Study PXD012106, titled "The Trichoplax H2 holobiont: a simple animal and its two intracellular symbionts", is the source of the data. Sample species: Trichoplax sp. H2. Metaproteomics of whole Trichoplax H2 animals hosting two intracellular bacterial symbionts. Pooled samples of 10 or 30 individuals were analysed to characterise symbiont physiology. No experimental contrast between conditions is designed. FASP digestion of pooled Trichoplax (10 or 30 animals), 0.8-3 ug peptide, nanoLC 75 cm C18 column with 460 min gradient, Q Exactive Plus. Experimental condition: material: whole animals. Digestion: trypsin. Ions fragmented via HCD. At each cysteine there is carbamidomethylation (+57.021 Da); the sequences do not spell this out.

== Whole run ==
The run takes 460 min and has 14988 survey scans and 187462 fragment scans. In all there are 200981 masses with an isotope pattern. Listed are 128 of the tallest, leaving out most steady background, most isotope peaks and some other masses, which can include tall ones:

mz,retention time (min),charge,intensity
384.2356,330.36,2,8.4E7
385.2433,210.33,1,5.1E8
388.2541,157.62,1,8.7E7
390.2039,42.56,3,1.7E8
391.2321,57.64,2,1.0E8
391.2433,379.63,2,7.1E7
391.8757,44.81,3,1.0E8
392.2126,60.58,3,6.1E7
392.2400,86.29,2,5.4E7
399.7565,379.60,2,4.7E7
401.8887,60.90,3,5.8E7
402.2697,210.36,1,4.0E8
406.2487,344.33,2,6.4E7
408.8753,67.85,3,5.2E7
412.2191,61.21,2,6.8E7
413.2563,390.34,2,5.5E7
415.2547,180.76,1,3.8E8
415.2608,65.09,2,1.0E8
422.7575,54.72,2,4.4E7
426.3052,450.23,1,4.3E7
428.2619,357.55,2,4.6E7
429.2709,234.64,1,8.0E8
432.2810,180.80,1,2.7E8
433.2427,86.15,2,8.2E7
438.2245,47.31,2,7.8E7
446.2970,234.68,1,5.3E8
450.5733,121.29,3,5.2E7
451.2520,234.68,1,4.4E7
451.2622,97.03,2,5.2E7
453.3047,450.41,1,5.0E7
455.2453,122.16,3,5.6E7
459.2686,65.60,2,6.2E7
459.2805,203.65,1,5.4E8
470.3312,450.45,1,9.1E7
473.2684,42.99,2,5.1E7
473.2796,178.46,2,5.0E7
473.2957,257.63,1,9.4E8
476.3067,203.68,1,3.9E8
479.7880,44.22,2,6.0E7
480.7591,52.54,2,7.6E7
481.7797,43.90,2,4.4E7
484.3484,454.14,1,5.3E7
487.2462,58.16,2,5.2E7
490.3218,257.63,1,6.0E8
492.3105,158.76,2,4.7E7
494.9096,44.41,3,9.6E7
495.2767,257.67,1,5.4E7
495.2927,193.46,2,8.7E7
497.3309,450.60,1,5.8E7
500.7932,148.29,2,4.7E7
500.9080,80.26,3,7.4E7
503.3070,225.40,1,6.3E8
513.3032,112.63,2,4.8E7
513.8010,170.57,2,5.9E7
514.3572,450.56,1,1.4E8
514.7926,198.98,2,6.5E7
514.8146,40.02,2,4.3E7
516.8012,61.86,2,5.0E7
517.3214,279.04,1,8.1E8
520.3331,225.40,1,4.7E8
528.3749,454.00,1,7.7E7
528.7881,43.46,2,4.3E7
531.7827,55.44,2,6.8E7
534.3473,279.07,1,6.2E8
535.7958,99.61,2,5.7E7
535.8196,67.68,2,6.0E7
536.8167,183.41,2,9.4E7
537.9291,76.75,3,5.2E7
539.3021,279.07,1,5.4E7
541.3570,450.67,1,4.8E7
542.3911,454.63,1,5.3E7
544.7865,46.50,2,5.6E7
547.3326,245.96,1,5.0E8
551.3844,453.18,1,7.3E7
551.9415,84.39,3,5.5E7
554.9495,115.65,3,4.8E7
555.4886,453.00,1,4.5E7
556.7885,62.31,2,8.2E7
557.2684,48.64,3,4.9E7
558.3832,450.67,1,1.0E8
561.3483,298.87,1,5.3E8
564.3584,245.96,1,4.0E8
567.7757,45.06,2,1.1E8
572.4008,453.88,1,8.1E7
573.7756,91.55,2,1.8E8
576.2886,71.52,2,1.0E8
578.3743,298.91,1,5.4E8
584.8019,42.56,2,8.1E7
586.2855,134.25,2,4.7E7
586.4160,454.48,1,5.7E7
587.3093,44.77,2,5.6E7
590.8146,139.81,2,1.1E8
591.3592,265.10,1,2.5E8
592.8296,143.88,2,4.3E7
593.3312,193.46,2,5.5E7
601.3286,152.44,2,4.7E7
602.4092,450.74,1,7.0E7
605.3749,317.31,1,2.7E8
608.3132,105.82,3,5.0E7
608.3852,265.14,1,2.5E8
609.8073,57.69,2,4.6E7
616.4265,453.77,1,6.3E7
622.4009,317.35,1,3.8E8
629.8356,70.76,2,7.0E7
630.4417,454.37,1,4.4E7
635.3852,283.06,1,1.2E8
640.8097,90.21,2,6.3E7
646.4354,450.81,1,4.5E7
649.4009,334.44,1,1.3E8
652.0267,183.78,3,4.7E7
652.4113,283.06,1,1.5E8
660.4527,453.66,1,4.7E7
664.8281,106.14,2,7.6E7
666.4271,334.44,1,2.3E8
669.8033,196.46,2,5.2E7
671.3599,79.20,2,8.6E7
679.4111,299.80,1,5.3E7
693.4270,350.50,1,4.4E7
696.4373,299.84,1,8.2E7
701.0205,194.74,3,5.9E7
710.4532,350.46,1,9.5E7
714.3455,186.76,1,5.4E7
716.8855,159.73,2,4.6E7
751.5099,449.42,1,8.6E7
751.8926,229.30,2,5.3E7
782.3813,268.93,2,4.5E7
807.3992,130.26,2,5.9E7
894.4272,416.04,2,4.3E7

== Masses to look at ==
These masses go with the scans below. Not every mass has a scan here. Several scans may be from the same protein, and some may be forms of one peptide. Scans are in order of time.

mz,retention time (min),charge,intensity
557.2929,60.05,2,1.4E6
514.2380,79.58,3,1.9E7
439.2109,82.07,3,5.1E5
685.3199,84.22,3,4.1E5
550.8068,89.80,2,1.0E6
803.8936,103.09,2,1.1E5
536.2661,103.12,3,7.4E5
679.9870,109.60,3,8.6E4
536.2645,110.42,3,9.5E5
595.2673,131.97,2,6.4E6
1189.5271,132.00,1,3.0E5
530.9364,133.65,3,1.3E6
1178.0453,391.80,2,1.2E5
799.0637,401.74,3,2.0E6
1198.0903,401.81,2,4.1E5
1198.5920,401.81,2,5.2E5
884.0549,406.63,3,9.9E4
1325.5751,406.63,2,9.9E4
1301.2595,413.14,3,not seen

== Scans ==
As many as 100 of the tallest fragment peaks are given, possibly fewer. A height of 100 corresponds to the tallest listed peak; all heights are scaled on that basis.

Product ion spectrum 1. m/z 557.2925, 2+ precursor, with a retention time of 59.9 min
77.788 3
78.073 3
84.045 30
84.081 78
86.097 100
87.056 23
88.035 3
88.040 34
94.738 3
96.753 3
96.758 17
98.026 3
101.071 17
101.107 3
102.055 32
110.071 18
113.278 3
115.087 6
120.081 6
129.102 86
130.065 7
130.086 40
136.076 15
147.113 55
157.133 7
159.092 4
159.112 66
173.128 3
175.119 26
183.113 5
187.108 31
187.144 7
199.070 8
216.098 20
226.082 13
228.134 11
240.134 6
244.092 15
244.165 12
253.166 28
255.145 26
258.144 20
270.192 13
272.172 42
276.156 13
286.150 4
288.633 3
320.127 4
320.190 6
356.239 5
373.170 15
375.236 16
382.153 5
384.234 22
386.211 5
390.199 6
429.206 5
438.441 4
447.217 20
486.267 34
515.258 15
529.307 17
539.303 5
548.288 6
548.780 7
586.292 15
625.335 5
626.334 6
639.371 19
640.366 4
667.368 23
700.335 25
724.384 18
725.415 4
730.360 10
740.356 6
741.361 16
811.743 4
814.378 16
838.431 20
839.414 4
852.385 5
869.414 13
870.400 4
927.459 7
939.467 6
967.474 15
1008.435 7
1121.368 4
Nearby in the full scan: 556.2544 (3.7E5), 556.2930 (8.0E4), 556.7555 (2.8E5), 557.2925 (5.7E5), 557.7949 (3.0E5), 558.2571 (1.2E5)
Matches:
1. IRNPWGNEK - very high, 99%
From: Calpain-3 (TRIADDRAFT_63582, B3RJS5, Trichoplax adhaerens)
Fragment assignments:
84.045: imm E-H2O
84.081: imm K-NH3
86.097: imm L/I
87.056: imm N
101.107: imm K
102.055: imm E
129.102: y1-H2O
130.086: y1-NH3
147.113: y1
159.092: imm W
253.166: b2-NH3
258.144: y2-H2O
270.192: b2
276.156: y2
356.239: a3
373.170: y3-NH3
384.234: b3
390.199: y3
429.206: y4-H2O
447.217: y4
548.288: parent-H2O^2
548.780: parent-NH3^2
639.371: a5
667.368: b5
724.384: b6
730.360: y6
838.431: b7
967.474: b8

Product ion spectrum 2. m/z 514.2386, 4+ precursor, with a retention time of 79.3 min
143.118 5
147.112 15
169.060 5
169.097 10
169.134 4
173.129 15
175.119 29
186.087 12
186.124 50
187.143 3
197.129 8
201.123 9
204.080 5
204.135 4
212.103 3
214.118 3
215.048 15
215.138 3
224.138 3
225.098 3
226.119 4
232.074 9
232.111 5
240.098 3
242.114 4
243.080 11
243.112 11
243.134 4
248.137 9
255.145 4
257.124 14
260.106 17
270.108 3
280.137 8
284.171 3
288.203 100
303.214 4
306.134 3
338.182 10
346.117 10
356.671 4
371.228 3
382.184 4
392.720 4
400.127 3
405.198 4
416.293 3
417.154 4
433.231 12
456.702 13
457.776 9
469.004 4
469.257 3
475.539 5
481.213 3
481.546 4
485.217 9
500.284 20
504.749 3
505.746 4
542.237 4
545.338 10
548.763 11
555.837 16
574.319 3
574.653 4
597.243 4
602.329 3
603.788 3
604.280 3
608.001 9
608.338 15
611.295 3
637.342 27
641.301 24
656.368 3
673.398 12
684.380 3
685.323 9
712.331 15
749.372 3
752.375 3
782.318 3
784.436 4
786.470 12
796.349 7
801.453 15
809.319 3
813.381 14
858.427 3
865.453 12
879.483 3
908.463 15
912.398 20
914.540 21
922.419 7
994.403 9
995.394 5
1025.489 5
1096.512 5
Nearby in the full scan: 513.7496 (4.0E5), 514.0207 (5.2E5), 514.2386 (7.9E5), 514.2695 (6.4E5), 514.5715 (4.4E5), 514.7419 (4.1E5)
Matches:
1. HSLM(ox)GCSIEASPNQIEHK - high, 90%
From: Calpain-3 (TRIADDRAFT_63582, B3RJS5, Trichoplax adhaerens)
Fragment assignments:
147.112: y1
225.098: b2
243.112: b4^2
284.171: y2
338.182: b3
433.231: y7^2
485.217: b4
542.237: b5
685.323: parent^3
865.453: y7

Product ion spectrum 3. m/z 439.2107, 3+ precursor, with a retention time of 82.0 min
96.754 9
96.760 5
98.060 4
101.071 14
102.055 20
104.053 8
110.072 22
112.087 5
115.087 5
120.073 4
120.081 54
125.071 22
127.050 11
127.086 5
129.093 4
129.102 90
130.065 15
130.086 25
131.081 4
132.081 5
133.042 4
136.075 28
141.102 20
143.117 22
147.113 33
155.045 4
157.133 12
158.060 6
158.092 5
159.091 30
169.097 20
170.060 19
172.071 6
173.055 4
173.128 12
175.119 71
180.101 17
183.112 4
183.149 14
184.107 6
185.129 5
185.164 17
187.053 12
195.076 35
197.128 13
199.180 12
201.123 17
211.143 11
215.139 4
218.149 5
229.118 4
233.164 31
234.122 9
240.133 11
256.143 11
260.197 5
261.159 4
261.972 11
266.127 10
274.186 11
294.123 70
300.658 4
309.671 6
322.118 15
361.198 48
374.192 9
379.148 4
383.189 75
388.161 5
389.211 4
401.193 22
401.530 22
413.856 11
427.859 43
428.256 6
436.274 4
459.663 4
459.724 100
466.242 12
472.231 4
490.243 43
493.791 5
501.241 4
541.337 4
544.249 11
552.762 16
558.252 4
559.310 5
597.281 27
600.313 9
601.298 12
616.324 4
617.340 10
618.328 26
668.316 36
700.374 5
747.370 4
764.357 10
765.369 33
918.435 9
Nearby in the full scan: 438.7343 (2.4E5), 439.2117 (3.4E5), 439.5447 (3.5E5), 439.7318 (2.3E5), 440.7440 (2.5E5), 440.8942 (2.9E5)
Matches:
1. NPWGNEKEWR - very high, 99%
From: Calpain-3 (TRIADDRAFT_63582, B3RJS5, Trichoplax adhaerens)
Fragment assignments:
102.055: imm E
112.087: imm R-NH3
158.092: y1-NH3
159.091: imm W
175.119: y1
184.107: a2
195.076: b2-NH3
309.671: y4^2
361.198: y2
374.192: y5^2
401.193: y9^3
401.530: y9^3 M+1
459.724: y7^2
472.231: y3-H2O
490.243: y3
544.249: y8-NH3^2
552.762: y8^2
618.328: y4
747.370: y5
918.435: y7

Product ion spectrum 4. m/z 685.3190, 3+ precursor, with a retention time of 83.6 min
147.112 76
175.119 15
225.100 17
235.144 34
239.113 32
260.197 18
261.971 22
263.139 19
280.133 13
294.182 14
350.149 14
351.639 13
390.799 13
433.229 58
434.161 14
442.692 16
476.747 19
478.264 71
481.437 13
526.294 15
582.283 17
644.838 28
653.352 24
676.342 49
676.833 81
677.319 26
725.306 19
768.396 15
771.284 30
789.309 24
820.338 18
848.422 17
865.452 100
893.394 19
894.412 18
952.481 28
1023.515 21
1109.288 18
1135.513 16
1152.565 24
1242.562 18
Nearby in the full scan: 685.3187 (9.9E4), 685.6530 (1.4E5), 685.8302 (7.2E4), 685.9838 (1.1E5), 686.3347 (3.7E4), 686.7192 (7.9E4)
Same neutral mass as scan 2, in a different charge state, but 4 min later. Shared peaks include that scan's b2, y1, y7 and y7^2.
Matches:
1. HSLM(ox)GCSIEASPNQIEHK - very high, 99%
From: Calpain-3 (TRIADDRAFT_63582, B3RJS5, Trichoplax adhaerens)
Fragment assignments:
147.112: y1
225.100: b2
351.639: b6^2
433.229: y7^2
442.692: b8-H2O^2
476.747: y8^2
526.294: y4
582.283: int(PNQIE)
676.833: y12^2
725.306: b7-CH4SO
768.396: y6
771.284: b7-H2O
789.309: b7
848.422: y7-NH3
865.452: y7
952.481: y8
1023.515: y9
1152.565: y10

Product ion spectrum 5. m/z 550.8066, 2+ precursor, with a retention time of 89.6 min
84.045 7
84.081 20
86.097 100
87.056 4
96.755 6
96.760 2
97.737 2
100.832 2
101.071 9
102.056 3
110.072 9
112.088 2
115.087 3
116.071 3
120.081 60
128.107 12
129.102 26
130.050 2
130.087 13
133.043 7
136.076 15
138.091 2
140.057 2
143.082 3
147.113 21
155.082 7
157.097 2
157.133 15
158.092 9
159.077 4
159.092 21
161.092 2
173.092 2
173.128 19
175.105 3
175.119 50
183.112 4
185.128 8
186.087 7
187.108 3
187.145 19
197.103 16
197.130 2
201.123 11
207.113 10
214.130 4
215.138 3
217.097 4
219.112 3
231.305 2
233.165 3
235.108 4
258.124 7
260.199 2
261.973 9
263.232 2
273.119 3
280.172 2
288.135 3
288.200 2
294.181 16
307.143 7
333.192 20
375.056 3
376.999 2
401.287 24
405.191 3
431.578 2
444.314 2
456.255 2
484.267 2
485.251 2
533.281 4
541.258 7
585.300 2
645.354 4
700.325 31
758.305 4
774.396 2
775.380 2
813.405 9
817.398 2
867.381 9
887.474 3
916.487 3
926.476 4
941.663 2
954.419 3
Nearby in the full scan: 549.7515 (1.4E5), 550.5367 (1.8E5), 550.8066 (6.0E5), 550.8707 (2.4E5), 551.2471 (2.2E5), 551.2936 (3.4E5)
Matches:
1. GRIEEDLIR - very high, 99%
From: Calpain-3 (TRIADDRAFT_63582, B3RJS5, Trichoplax adhaerens)
Fragment assignments:
84.045: imm E-H2O
86.097: imm L/I
102.056: imm E
112.088: imm R-NH3
158.092: y1-NH3
175.119: y1
197.103: b2-NH3
214.130: b2
288.200: y2
401.287: y3
456.255: b4
585.300: b5
645.354: y5
700.325: b6
774.396: y6
813.405: b7
887.474: y7
926.476: b8

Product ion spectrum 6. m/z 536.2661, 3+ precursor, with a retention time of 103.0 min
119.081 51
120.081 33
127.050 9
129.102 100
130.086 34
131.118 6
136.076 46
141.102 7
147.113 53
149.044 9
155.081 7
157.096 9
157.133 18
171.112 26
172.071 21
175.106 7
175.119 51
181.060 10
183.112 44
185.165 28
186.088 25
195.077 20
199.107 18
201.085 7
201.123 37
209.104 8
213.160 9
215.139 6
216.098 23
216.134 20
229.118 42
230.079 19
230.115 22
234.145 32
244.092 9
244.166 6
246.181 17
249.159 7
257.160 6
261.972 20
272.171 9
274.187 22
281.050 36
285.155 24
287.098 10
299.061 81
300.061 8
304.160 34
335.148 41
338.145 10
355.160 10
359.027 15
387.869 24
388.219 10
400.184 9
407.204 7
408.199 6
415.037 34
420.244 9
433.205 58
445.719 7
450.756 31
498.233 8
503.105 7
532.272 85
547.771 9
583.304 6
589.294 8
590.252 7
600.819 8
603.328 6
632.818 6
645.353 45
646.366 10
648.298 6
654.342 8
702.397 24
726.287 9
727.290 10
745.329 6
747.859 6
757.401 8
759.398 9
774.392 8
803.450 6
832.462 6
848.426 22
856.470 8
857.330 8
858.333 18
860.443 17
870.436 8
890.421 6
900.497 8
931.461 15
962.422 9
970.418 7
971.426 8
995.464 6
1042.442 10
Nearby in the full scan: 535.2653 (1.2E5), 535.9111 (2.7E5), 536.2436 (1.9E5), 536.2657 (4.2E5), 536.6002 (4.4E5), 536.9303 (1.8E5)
Matches:
1. LDNGLVM(ox)GHAYSVSK - very high, 99%
From: Calpain-3 (TRIADDRAFT_63582, B3RJS5, Trichoplax adhaerens)
Fragment assignments:
129.102: y1-H2O
130.086: y1-NH3
136.076: imm Y
147.113: y1
201.123: a2
216.134: y2-H2O
229.118: b2
234.145: y2
400.184: b4
420.244: y4
498.233: y9^2
547.771: y10^2
583.304: y5
600.819: y12-CH4SO^2
632.818: y12^2
654.342: y6
774.392: y7-NH3
848.426: y8
931.461: y9-CH4SO
995.464: y9

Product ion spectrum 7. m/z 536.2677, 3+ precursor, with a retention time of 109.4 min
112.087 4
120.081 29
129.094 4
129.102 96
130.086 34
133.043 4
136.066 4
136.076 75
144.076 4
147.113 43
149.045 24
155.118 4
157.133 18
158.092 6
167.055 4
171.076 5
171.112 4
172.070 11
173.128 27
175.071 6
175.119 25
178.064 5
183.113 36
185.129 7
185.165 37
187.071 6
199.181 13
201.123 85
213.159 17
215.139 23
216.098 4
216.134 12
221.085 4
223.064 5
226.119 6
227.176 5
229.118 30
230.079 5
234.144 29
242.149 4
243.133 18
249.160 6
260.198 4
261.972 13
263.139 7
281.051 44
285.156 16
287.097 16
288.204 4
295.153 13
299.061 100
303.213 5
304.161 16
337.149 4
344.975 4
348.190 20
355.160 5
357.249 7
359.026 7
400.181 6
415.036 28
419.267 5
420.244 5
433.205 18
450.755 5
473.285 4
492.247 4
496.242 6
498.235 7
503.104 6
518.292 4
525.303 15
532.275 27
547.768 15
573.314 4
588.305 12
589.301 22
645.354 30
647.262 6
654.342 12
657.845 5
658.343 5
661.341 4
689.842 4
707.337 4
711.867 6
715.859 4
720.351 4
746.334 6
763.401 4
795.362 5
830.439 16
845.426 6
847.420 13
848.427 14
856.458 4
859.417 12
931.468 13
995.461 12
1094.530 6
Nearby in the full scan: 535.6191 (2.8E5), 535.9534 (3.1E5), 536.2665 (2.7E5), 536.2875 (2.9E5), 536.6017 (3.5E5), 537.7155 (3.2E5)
Same precursor as scan 6, but 6 min later. The peaks in common include scan 6's y1, y2, y4, y6, y8, y9, y9^2 and y10^2.
Matches:
1. LDNGLVM(ox)GHAYSVSK - very high, 99%
From: Calpain-3 (TRIADDRAFT_63582, B3RJS5, Trichoplax adhaerens)
Fragment assignments:
129.102: y1-H2O
130.086: y1-NH3
136.076: imm Y
147.113: y1
201.123: a2
216.134: y2-H2O
229.118: b2
234.144: y2
285.156: int(NGL)
287.097: int(DNG)
400.181: b4
420.244: y4
496.242: b5-NH3
498.235: y9^2
547.768: y10^2
654.342: y6
657.845: y13-CH4SO^2
658.343: y13-CH4SO^2 M+1
689.842: y13^2
848.427: y8
931.468: y9-CH4SO
995.461: y9
1094.530: y10

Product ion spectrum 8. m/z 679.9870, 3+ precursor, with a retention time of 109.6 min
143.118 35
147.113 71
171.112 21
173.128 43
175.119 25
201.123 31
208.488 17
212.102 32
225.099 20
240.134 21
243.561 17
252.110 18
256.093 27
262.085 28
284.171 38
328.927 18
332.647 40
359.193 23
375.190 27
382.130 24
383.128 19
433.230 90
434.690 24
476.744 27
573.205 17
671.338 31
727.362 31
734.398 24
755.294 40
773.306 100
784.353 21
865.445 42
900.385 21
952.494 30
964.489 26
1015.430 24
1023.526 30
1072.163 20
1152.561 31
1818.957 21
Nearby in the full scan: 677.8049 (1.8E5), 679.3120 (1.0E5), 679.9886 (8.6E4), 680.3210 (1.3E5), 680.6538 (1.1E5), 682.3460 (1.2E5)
Relative to scan 2, this peptide measures about 15.99 Da lighter. Shared peaks include scan 2's b2, y1, y2, y7 and y7^2.
Matches:
1. HSLMGCSIEASPNQIEHK - high, 90%
From: Calpain-3 (TRIADDRAFT_63582, B3RJS5, Trichoplax adhaerens)
Fragment assignments:
147.113: y1
173.128: int(SL-CO)
201.123: int(SL)
212.102: int(PN)
225.099: b2
284.171: y2
433.230: y7^2
434.690: b8-H2O^2
476.744: y8^2
755.294: b7-H2O
773.306: b7
865.445: y7
952.494: y8
1015.430: b9
1023.526: y9
1152.561: y10

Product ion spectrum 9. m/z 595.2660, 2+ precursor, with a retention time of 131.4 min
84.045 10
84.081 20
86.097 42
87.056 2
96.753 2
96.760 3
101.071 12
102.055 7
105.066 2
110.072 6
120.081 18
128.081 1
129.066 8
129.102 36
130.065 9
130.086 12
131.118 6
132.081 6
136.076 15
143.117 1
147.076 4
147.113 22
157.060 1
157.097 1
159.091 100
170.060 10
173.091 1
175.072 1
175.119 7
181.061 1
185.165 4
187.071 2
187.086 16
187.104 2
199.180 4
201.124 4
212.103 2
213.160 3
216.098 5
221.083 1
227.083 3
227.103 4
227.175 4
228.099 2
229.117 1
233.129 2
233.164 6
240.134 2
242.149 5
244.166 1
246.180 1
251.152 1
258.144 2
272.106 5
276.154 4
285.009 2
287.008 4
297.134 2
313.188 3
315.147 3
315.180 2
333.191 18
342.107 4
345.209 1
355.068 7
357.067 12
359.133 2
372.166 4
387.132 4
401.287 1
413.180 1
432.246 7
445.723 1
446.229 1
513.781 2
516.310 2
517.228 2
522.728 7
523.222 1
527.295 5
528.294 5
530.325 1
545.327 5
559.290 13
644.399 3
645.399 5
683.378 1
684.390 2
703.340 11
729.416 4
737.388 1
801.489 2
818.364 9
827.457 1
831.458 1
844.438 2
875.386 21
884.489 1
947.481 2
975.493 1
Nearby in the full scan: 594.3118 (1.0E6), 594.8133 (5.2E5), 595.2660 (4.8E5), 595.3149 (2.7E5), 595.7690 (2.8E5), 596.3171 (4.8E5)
Matches:
1. GAWGDGSPEWK - very high, 99%
From: Calpain-3 (TRIADDRAFT_63582, B3RJS5, Trichoplax adhaerens)
Fragment assignments:
84.045: imm E-H2O
84.081: imm K-NH3
101.071: a2
102.055: imm E
129.066: b2
129.102: y1-H2O
130.086: y1-NH3
147.113: y1
159.091: imm W
297.134: b3-H2O
315.147: b3
315.180: y2-H2O
333.191: y2
359.133: int(WGD)
372.166: b4
413.180: int(PEW)
522.728: y9-NH3^2
559.290: y4
703.340: y6
818.364: y7
875.386: y8

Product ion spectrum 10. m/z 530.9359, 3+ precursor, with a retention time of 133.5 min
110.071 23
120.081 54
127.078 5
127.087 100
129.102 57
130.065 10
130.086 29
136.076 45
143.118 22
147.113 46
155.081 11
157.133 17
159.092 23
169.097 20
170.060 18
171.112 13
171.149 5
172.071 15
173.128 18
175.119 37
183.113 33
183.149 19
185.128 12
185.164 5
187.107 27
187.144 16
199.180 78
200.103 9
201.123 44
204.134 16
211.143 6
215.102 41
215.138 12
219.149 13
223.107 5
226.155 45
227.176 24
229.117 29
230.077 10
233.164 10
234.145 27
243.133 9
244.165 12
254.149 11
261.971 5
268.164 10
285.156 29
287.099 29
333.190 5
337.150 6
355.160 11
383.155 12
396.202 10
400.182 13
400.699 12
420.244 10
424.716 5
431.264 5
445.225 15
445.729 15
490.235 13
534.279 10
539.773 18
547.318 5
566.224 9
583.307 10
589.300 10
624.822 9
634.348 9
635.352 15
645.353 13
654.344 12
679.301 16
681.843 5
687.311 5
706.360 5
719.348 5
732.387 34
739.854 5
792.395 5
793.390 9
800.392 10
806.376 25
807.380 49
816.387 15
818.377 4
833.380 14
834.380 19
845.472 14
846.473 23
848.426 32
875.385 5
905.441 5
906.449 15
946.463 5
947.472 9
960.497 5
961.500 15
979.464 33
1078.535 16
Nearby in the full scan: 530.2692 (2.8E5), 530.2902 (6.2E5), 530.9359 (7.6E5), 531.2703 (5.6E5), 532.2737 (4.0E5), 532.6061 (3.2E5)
Against scan 6, the neutral mass is about 15.99 Da lighter. Recurring here: scan 6's b2, b4, y1, y2, y4, y5, y6 and y8. Shifted by that mass, divided by the ion's charge: that scan's y9 to 979.464, y9^2 to 490.235, y10^2 to 539.773, y12^2 to 624.822.
Matches:
1. LDNGLVMGHAYSVSK - very high, 99%
From: Calpain-3 (TRIADDRAFT_63582, B3RJS5, Trichoplax adhaerens)
Fragment assignments:
110.071: imm H
129.102: y1-H2O
130.086: y1-NH3
136.076: imm Y
147.113: y1
201.123: a2
229.117: b2
234.145: y2
285.156: int(NGL)
287.099: int(DNG)
383.155: b4-NH3
396.202: y7^2
400.182: b4
420.244: y4
424.716: y8^2
490.235: y9^2
539.773: y10^2
583.307: y5
624.822: y12^2
654.344: y6
681.843: y13^2
800.392: b8
848.426: y8
979.464: y9
1078.535: y10
Probably mixed in: VDLSDVNAVK [z=2] - b2 215.102, y6 645.353, y7 732.387, y8 845.472, y9 960.497

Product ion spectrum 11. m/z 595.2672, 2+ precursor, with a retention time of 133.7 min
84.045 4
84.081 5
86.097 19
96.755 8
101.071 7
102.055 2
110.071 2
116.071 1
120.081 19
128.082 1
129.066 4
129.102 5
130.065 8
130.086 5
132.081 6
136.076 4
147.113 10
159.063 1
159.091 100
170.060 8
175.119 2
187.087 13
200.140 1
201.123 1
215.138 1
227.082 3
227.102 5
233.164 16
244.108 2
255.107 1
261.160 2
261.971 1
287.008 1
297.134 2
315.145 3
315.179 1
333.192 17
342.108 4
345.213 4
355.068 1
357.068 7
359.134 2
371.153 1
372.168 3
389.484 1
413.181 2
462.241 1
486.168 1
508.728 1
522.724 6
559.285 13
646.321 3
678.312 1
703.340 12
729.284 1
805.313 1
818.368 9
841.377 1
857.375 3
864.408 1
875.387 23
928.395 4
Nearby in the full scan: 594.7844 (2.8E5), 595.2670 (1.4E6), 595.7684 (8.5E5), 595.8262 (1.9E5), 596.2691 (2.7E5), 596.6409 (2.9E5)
Same precursor as scan 9, but 2 min later. Shared peaks include scan 9's b3, b4, y1, y2, y4, y6, y7 and y8.
Matches:
1. GAWGDGSPEWK - very high, 99%
From: Calpain-3 (TRIADDRAFT_63582, B3RJS5, Trichoplax adhaerens)
Fragment assignments:
84.045: imm E-H2O
84.081: imm K-NH3
101.071: a2
102.055: imm E
129.066: b2
129.102: y1-H2O
130.086: y1-NH3
147.113: y1
159.091: imm W
227.102: int(PE)
244.108: int(WG)
297.134: b3-H2O
315.145: b3
315.179: y2-H2O
333.192: y2
359.134: int(WGD)
372.168: b4
413.181: int(PEW)
522.724: y9-NH3^2
559.285: y4
646.321: y5
703.340: y6
818.368: y7
857.375: y8-H2O
875.387: y8

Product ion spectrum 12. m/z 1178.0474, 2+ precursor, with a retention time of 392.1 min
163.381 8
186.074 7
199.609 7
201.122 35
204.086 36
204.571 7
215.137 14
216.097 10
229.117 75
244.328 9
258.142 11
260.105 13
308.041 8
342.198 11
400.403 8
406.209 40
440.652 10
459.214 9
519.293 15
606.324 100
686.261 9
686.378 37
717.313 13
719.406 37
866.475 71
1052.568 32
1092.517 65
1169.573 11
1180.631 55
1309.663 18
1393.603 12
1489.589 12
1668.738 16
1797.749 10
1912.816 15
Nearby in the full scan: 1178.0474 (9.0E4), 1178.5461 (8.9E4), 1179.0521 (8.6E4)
Matches:
1. VEITDEDDEEGASVFISLMQK - very high, 99%
From: Calpain-3 (TRIADDRAFT_63582, B3RJS5, Trichoplax adhaerens)
Fragment assignments:
201.122: a2
215.137: int(IT)
216.097: int(GAS)
229.117: b2
258.142: y2-NH3
260.105: int(MQ)
342.198: b3
406.209: y3
519.293: y4
606.324: y5
719.406: y6
866.475: y7
1052.568: y9
1180.631: y11
1309.663: y12
1912.816: y17

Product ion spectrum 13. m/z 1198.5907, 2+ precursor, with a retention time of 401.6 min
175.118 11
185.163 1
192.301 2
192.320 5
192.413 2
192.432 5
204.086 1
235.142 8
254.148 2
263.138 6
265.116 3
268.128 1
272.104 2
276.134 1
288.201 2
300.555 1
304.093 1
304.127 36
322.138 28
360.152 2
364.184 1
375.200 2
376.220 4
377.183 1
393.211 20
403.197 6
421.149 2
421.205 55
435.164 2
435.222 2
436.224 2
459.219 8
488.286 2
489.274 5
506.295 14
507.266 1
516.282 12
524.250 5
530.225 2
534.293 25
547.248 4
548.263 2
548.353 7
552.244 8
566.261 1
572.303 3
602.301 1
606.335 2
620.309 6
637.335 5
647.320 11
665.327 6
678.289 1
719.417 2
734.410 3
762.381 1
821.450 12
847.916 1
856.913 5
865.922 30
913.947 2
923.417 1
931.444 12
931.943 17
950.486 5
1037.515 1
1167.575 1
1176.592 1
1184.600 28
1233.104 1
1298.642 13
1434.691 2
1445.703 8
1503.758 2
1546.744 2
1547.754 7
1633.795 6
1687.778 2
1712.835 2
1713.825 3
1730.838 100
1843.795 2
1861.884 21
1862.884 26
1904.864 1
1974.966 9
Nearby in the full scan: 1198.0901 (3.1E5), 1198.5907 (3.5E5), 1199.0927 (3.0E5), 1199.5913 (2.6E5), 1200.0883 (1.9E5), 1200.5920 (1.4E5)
Matches:
1. GTYVIMPSTFNPHESGEFLLR picked at isotope +1 - very high, 99%
From: Calpain-3 (TRIADDRAFT_63582, B3RJS5, Trichoplax adhaerens)
Fragment assignments:
175.118: y1
235.142: int(YV-CO)
263.138: int(YV)
265.116: int(TY)
288.201: y2
304.127: b3-H2O
322.138: b3
364.184: int(TYV)
376.220: int(YVI)
393.211: a4
403.197: b4-H2O
421.205: b4
506.295: a5
516.282: b5-H2O
534.293: b5
547.248: int(PSTFN)
548.353: y4
637.335: a6
647.320: b6-H2O
665.327: b6
734.410: y6
762.381: b7
821.450: y7
856.913: y15-H2O^2
865.922: y15^2
931.444: y16^2
931.943: y16^2 M+1
950.486: y8
1037.515: y18^2
1167.575: y10-NH3
1184.600: y10
1298.642: y11
1546.744: y13
1547.754: y13 M+1
1633.795: y14
1712.835: y15-H2O
1713.825: y15-NH3
1730.838: y15
1861.884: y16
1862.884: y16 M+1
1974.966: y17

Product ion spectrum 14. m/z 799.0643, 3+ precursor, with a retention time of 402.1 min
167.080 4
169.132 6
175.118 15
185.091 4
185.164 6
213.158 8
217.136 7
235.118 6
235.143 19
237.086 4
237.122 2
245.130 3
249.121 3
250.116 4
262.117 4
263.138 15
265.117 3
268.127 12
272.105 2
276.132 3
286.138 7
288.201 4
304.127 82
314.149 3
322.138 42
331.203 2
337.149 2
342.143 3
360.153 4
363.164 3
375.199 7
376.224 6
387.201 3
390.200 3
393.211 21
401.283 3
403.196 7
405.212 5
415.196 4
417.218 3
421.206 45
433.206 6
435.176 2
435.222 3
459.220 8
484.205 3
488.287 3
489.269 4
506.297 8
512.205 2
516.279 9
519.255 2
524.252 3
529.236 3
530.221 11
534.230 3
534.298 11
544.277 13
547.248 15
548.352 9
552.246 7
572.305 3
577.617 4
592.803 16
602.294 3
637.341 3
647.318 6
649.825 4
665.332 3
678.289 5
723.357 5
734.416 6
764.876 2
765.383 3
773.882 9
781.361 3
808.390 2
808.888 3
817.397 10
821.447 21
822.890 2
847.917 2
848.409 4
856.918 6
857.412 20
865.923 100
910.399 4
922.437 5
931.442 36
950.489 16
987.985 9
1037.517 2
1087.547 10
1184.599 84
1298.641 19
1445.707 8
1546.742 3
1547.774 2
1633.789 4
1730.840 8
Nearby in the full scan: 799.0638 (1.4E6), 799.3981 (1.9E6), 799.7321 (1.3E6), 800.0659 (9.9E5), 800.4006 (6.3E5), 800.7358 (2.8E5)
Matches:
1. GTYVIMPSTFNPHESGEFLLR - very high, 99%
From: Calpain-3 (TRIADDRAFT_63582, B3RJS5, Trichoplax adhaerens)
Fragment assignments:
167.080: int(PS-H2O)
175.118: y1
185.091: int(PS)
185.164: int(VI-CO)
213.158: int(VI)
217.136: int(IM-CO)
235.118: int(PH)
235.143: int(YV-CO)
237.122: int(TY-CO)
245.130: int(IM)
249.121: int(TF)
262.117: int(FN)
263.138: int(YV)
265.117: int(TY)
268.127: int(PST-H2O)
286.138: int(PST)
288.201: y2
304.127: b3-H2O
322.138: b3
363.164: int(TFN)
390.200: int(EFL)
393.211: a4
401.283: y3
403.196: b4-H2O
421.206: b4
433.206: int(PSTF)
516.279: b5-H2O
544.277: y9^2
547.248: int(PSTFN)
548.352: y4
592.803: y10^2
647.318: b6-H2O
649.825: y11^2
665.332: b6
734.416: y6
764.876: y13-H2O^2
765.383: y13-H2O^2 M+1
773.882: y13^2
808.390: y14-H2O^2
808.888: y14-NH3^2
817.397: y14^2
821.447: y7
856.918: y15-H2O^2
857.412: y15-NH3^2
865.923: y15^2
922.437: y16-H2O^2
931.442: y16^2
950.489: y8
987.985: y17^2
1037.517: y18^2
1087.547: y9
1184.599: y10
1298.641: y11
1546.742: y13
1633.789: y14
1730.840: y15

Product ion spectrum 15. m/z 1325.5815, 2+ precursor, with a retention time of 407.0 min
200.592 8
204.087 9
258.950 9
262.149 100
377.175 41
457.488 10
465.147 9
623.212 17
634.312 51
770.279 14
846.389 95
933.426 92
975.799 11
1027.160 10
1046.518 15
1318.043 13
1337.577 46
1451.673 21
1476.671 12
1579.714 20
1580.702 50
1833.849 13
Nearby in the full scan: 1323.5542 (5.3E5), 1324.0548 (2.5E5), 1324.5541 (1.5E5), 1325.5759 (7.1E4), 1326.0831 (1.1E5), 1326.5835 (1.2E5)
Matches:
1. DFCAEFSTLEICMLSPDSAVDSR - high, 90%
From: Calpain-3 (TRIADDRAFT_63582, B3RJS5, Trichoplax adhaerens)
Fragment assignments:
262.149: y2
377.175: y3
623.212: b5
634.312: y6
770.279: b6
846.389: y8
933.426: y9
1046.518: y10
1337.577: y12
1579.714: y14

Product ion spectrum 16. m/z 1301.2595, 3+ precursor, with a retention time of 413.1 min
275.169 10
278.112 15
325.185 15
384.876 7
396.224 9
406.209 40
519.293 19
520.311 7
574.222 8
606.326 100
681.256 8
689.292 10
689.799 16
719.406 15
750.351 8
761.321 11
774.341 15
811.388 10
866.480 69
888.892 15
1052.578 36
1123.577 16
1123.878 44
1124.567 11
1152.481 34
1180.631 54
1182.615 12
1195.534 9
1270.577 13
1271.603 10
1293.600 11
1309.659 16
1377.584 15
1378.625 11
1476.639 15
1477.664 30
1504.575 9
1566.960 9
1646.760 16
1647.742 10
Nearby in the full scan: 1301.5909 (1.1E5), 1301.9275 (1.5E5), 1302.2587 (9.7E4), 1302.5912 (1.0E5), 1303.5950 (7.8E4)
Relative to scan 12, the neutral mass is about 1546.68 Da heavier. Shared peaks include scan 12's y3, y4, y5, y6, y7, y9, y11 and y12.
Matches:
1. NYPDTFHYNPQVAVEITDEDDEEGASVFISLMQK - high, 90%
From: Calpain-3 (TRIADDRAFT_63582, B3RJS5, Trichoplax adhaerens)
Fragment assignments:
275.169: y2
278.112: b2
325.185: int(PQV)
396.224: int(PQVA)
406.209: y3
519.293: y4
574.222: b5-NH3
606.326: y5
689.292: b11^2
689.799: b11^2 M+1
719.406: y6
761.321: int(PDTFHY)
774.341: b13^2
866.480: y7
1052.578: y9
1152.481: b9
1180.631: y11
1309.659: y12
1377.584: b11
1476.639: b12
1646.760: b14
1647.742: y29-NH3^2

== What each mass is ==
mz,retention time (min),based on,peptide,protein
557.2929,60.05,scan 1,IRNPWGNEK,Calpain-3 (B3RJS5)
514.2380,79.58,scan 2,HSLM(ox)GCSIEASPNQIEHK,Calpain-3 (B3RJS5)
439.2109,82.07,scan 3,NPWGNEKEWR,Calpain-3 (B3RJS5)
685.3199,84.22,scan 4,HSLM(ox)GCSIEASPNQIEHK,Calpain-3 (B3RJS5)
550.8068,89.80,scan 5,GRIEEDLIR,Calpain-3 (B3RJS5)
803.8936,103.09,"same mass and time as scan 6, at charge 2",LDNGLVM(ox)GHAYSVSK,Calpain-3 (B3RJS5)
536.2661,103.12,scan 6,LDNGLVM(ox)GHAYSVSK,Calpain-3 (B3RJS5)
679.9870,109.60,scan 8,HSLMGCSIEASPNQIEHK,Calpain-3 (B3RJS5)
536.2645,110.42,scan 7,LDNGLVM(ox)GHAYSVSK,Calpain-3 (B3RJS5)
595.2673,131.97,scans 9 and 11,GAWGDGSPEWK,Calpain-3 (B3RJS5)
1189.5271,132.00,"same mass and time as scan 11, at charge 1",GAWGDGSPEWK,Calpain-3 (B3RJS5)
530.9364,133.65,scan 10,LDNGLVMGHAYSVSK,Calpain-3 (B3RJS5)
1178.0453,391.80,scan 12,VEITDEDDEEGASVFISLMQK,Calpain-3 (B3RJS5)
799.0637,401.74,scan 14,GTYVIMPSTFNPHESGEFLLR,Calpain-3 (B3RJS5)
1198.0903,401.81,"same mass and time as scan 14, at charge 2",GTYVIMPSTFNPHESGEFLLR,Calpain-3 (B3RJS5)
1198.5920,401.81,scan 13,GTYVIMPSTFNPHESGEFLLR picked at isotope +1,Calpain-3 (B3RJS5)
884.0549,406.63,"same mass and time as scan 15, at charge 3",DFCAEFSTLEICMLSPDSAVDSR,Calpain-3 (B3RJS5)
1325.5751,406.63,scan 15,DFCAEFSTLEICMLSPDSAVDSR,Calpain-3 (B3RJS5)
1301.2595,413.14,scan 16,NYPDTFHYNPQVAVEITDEDDEEGASVFISLMQK,Calpain-3 (B3RJS5)

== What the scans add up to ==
- Scans 1, 2, 3, 4, 5, 6, 7, 8, 9, 10, 11, 12, 13, 14, 15 and 16: 10 peptides of Calpain-3 (TRIADDRAFT_63582, B3RJS5, Trichoplax adhaerens). These scans cover residues 214-246, 254-285, 311-333, 359-392 and 455-475 of its 692 residues.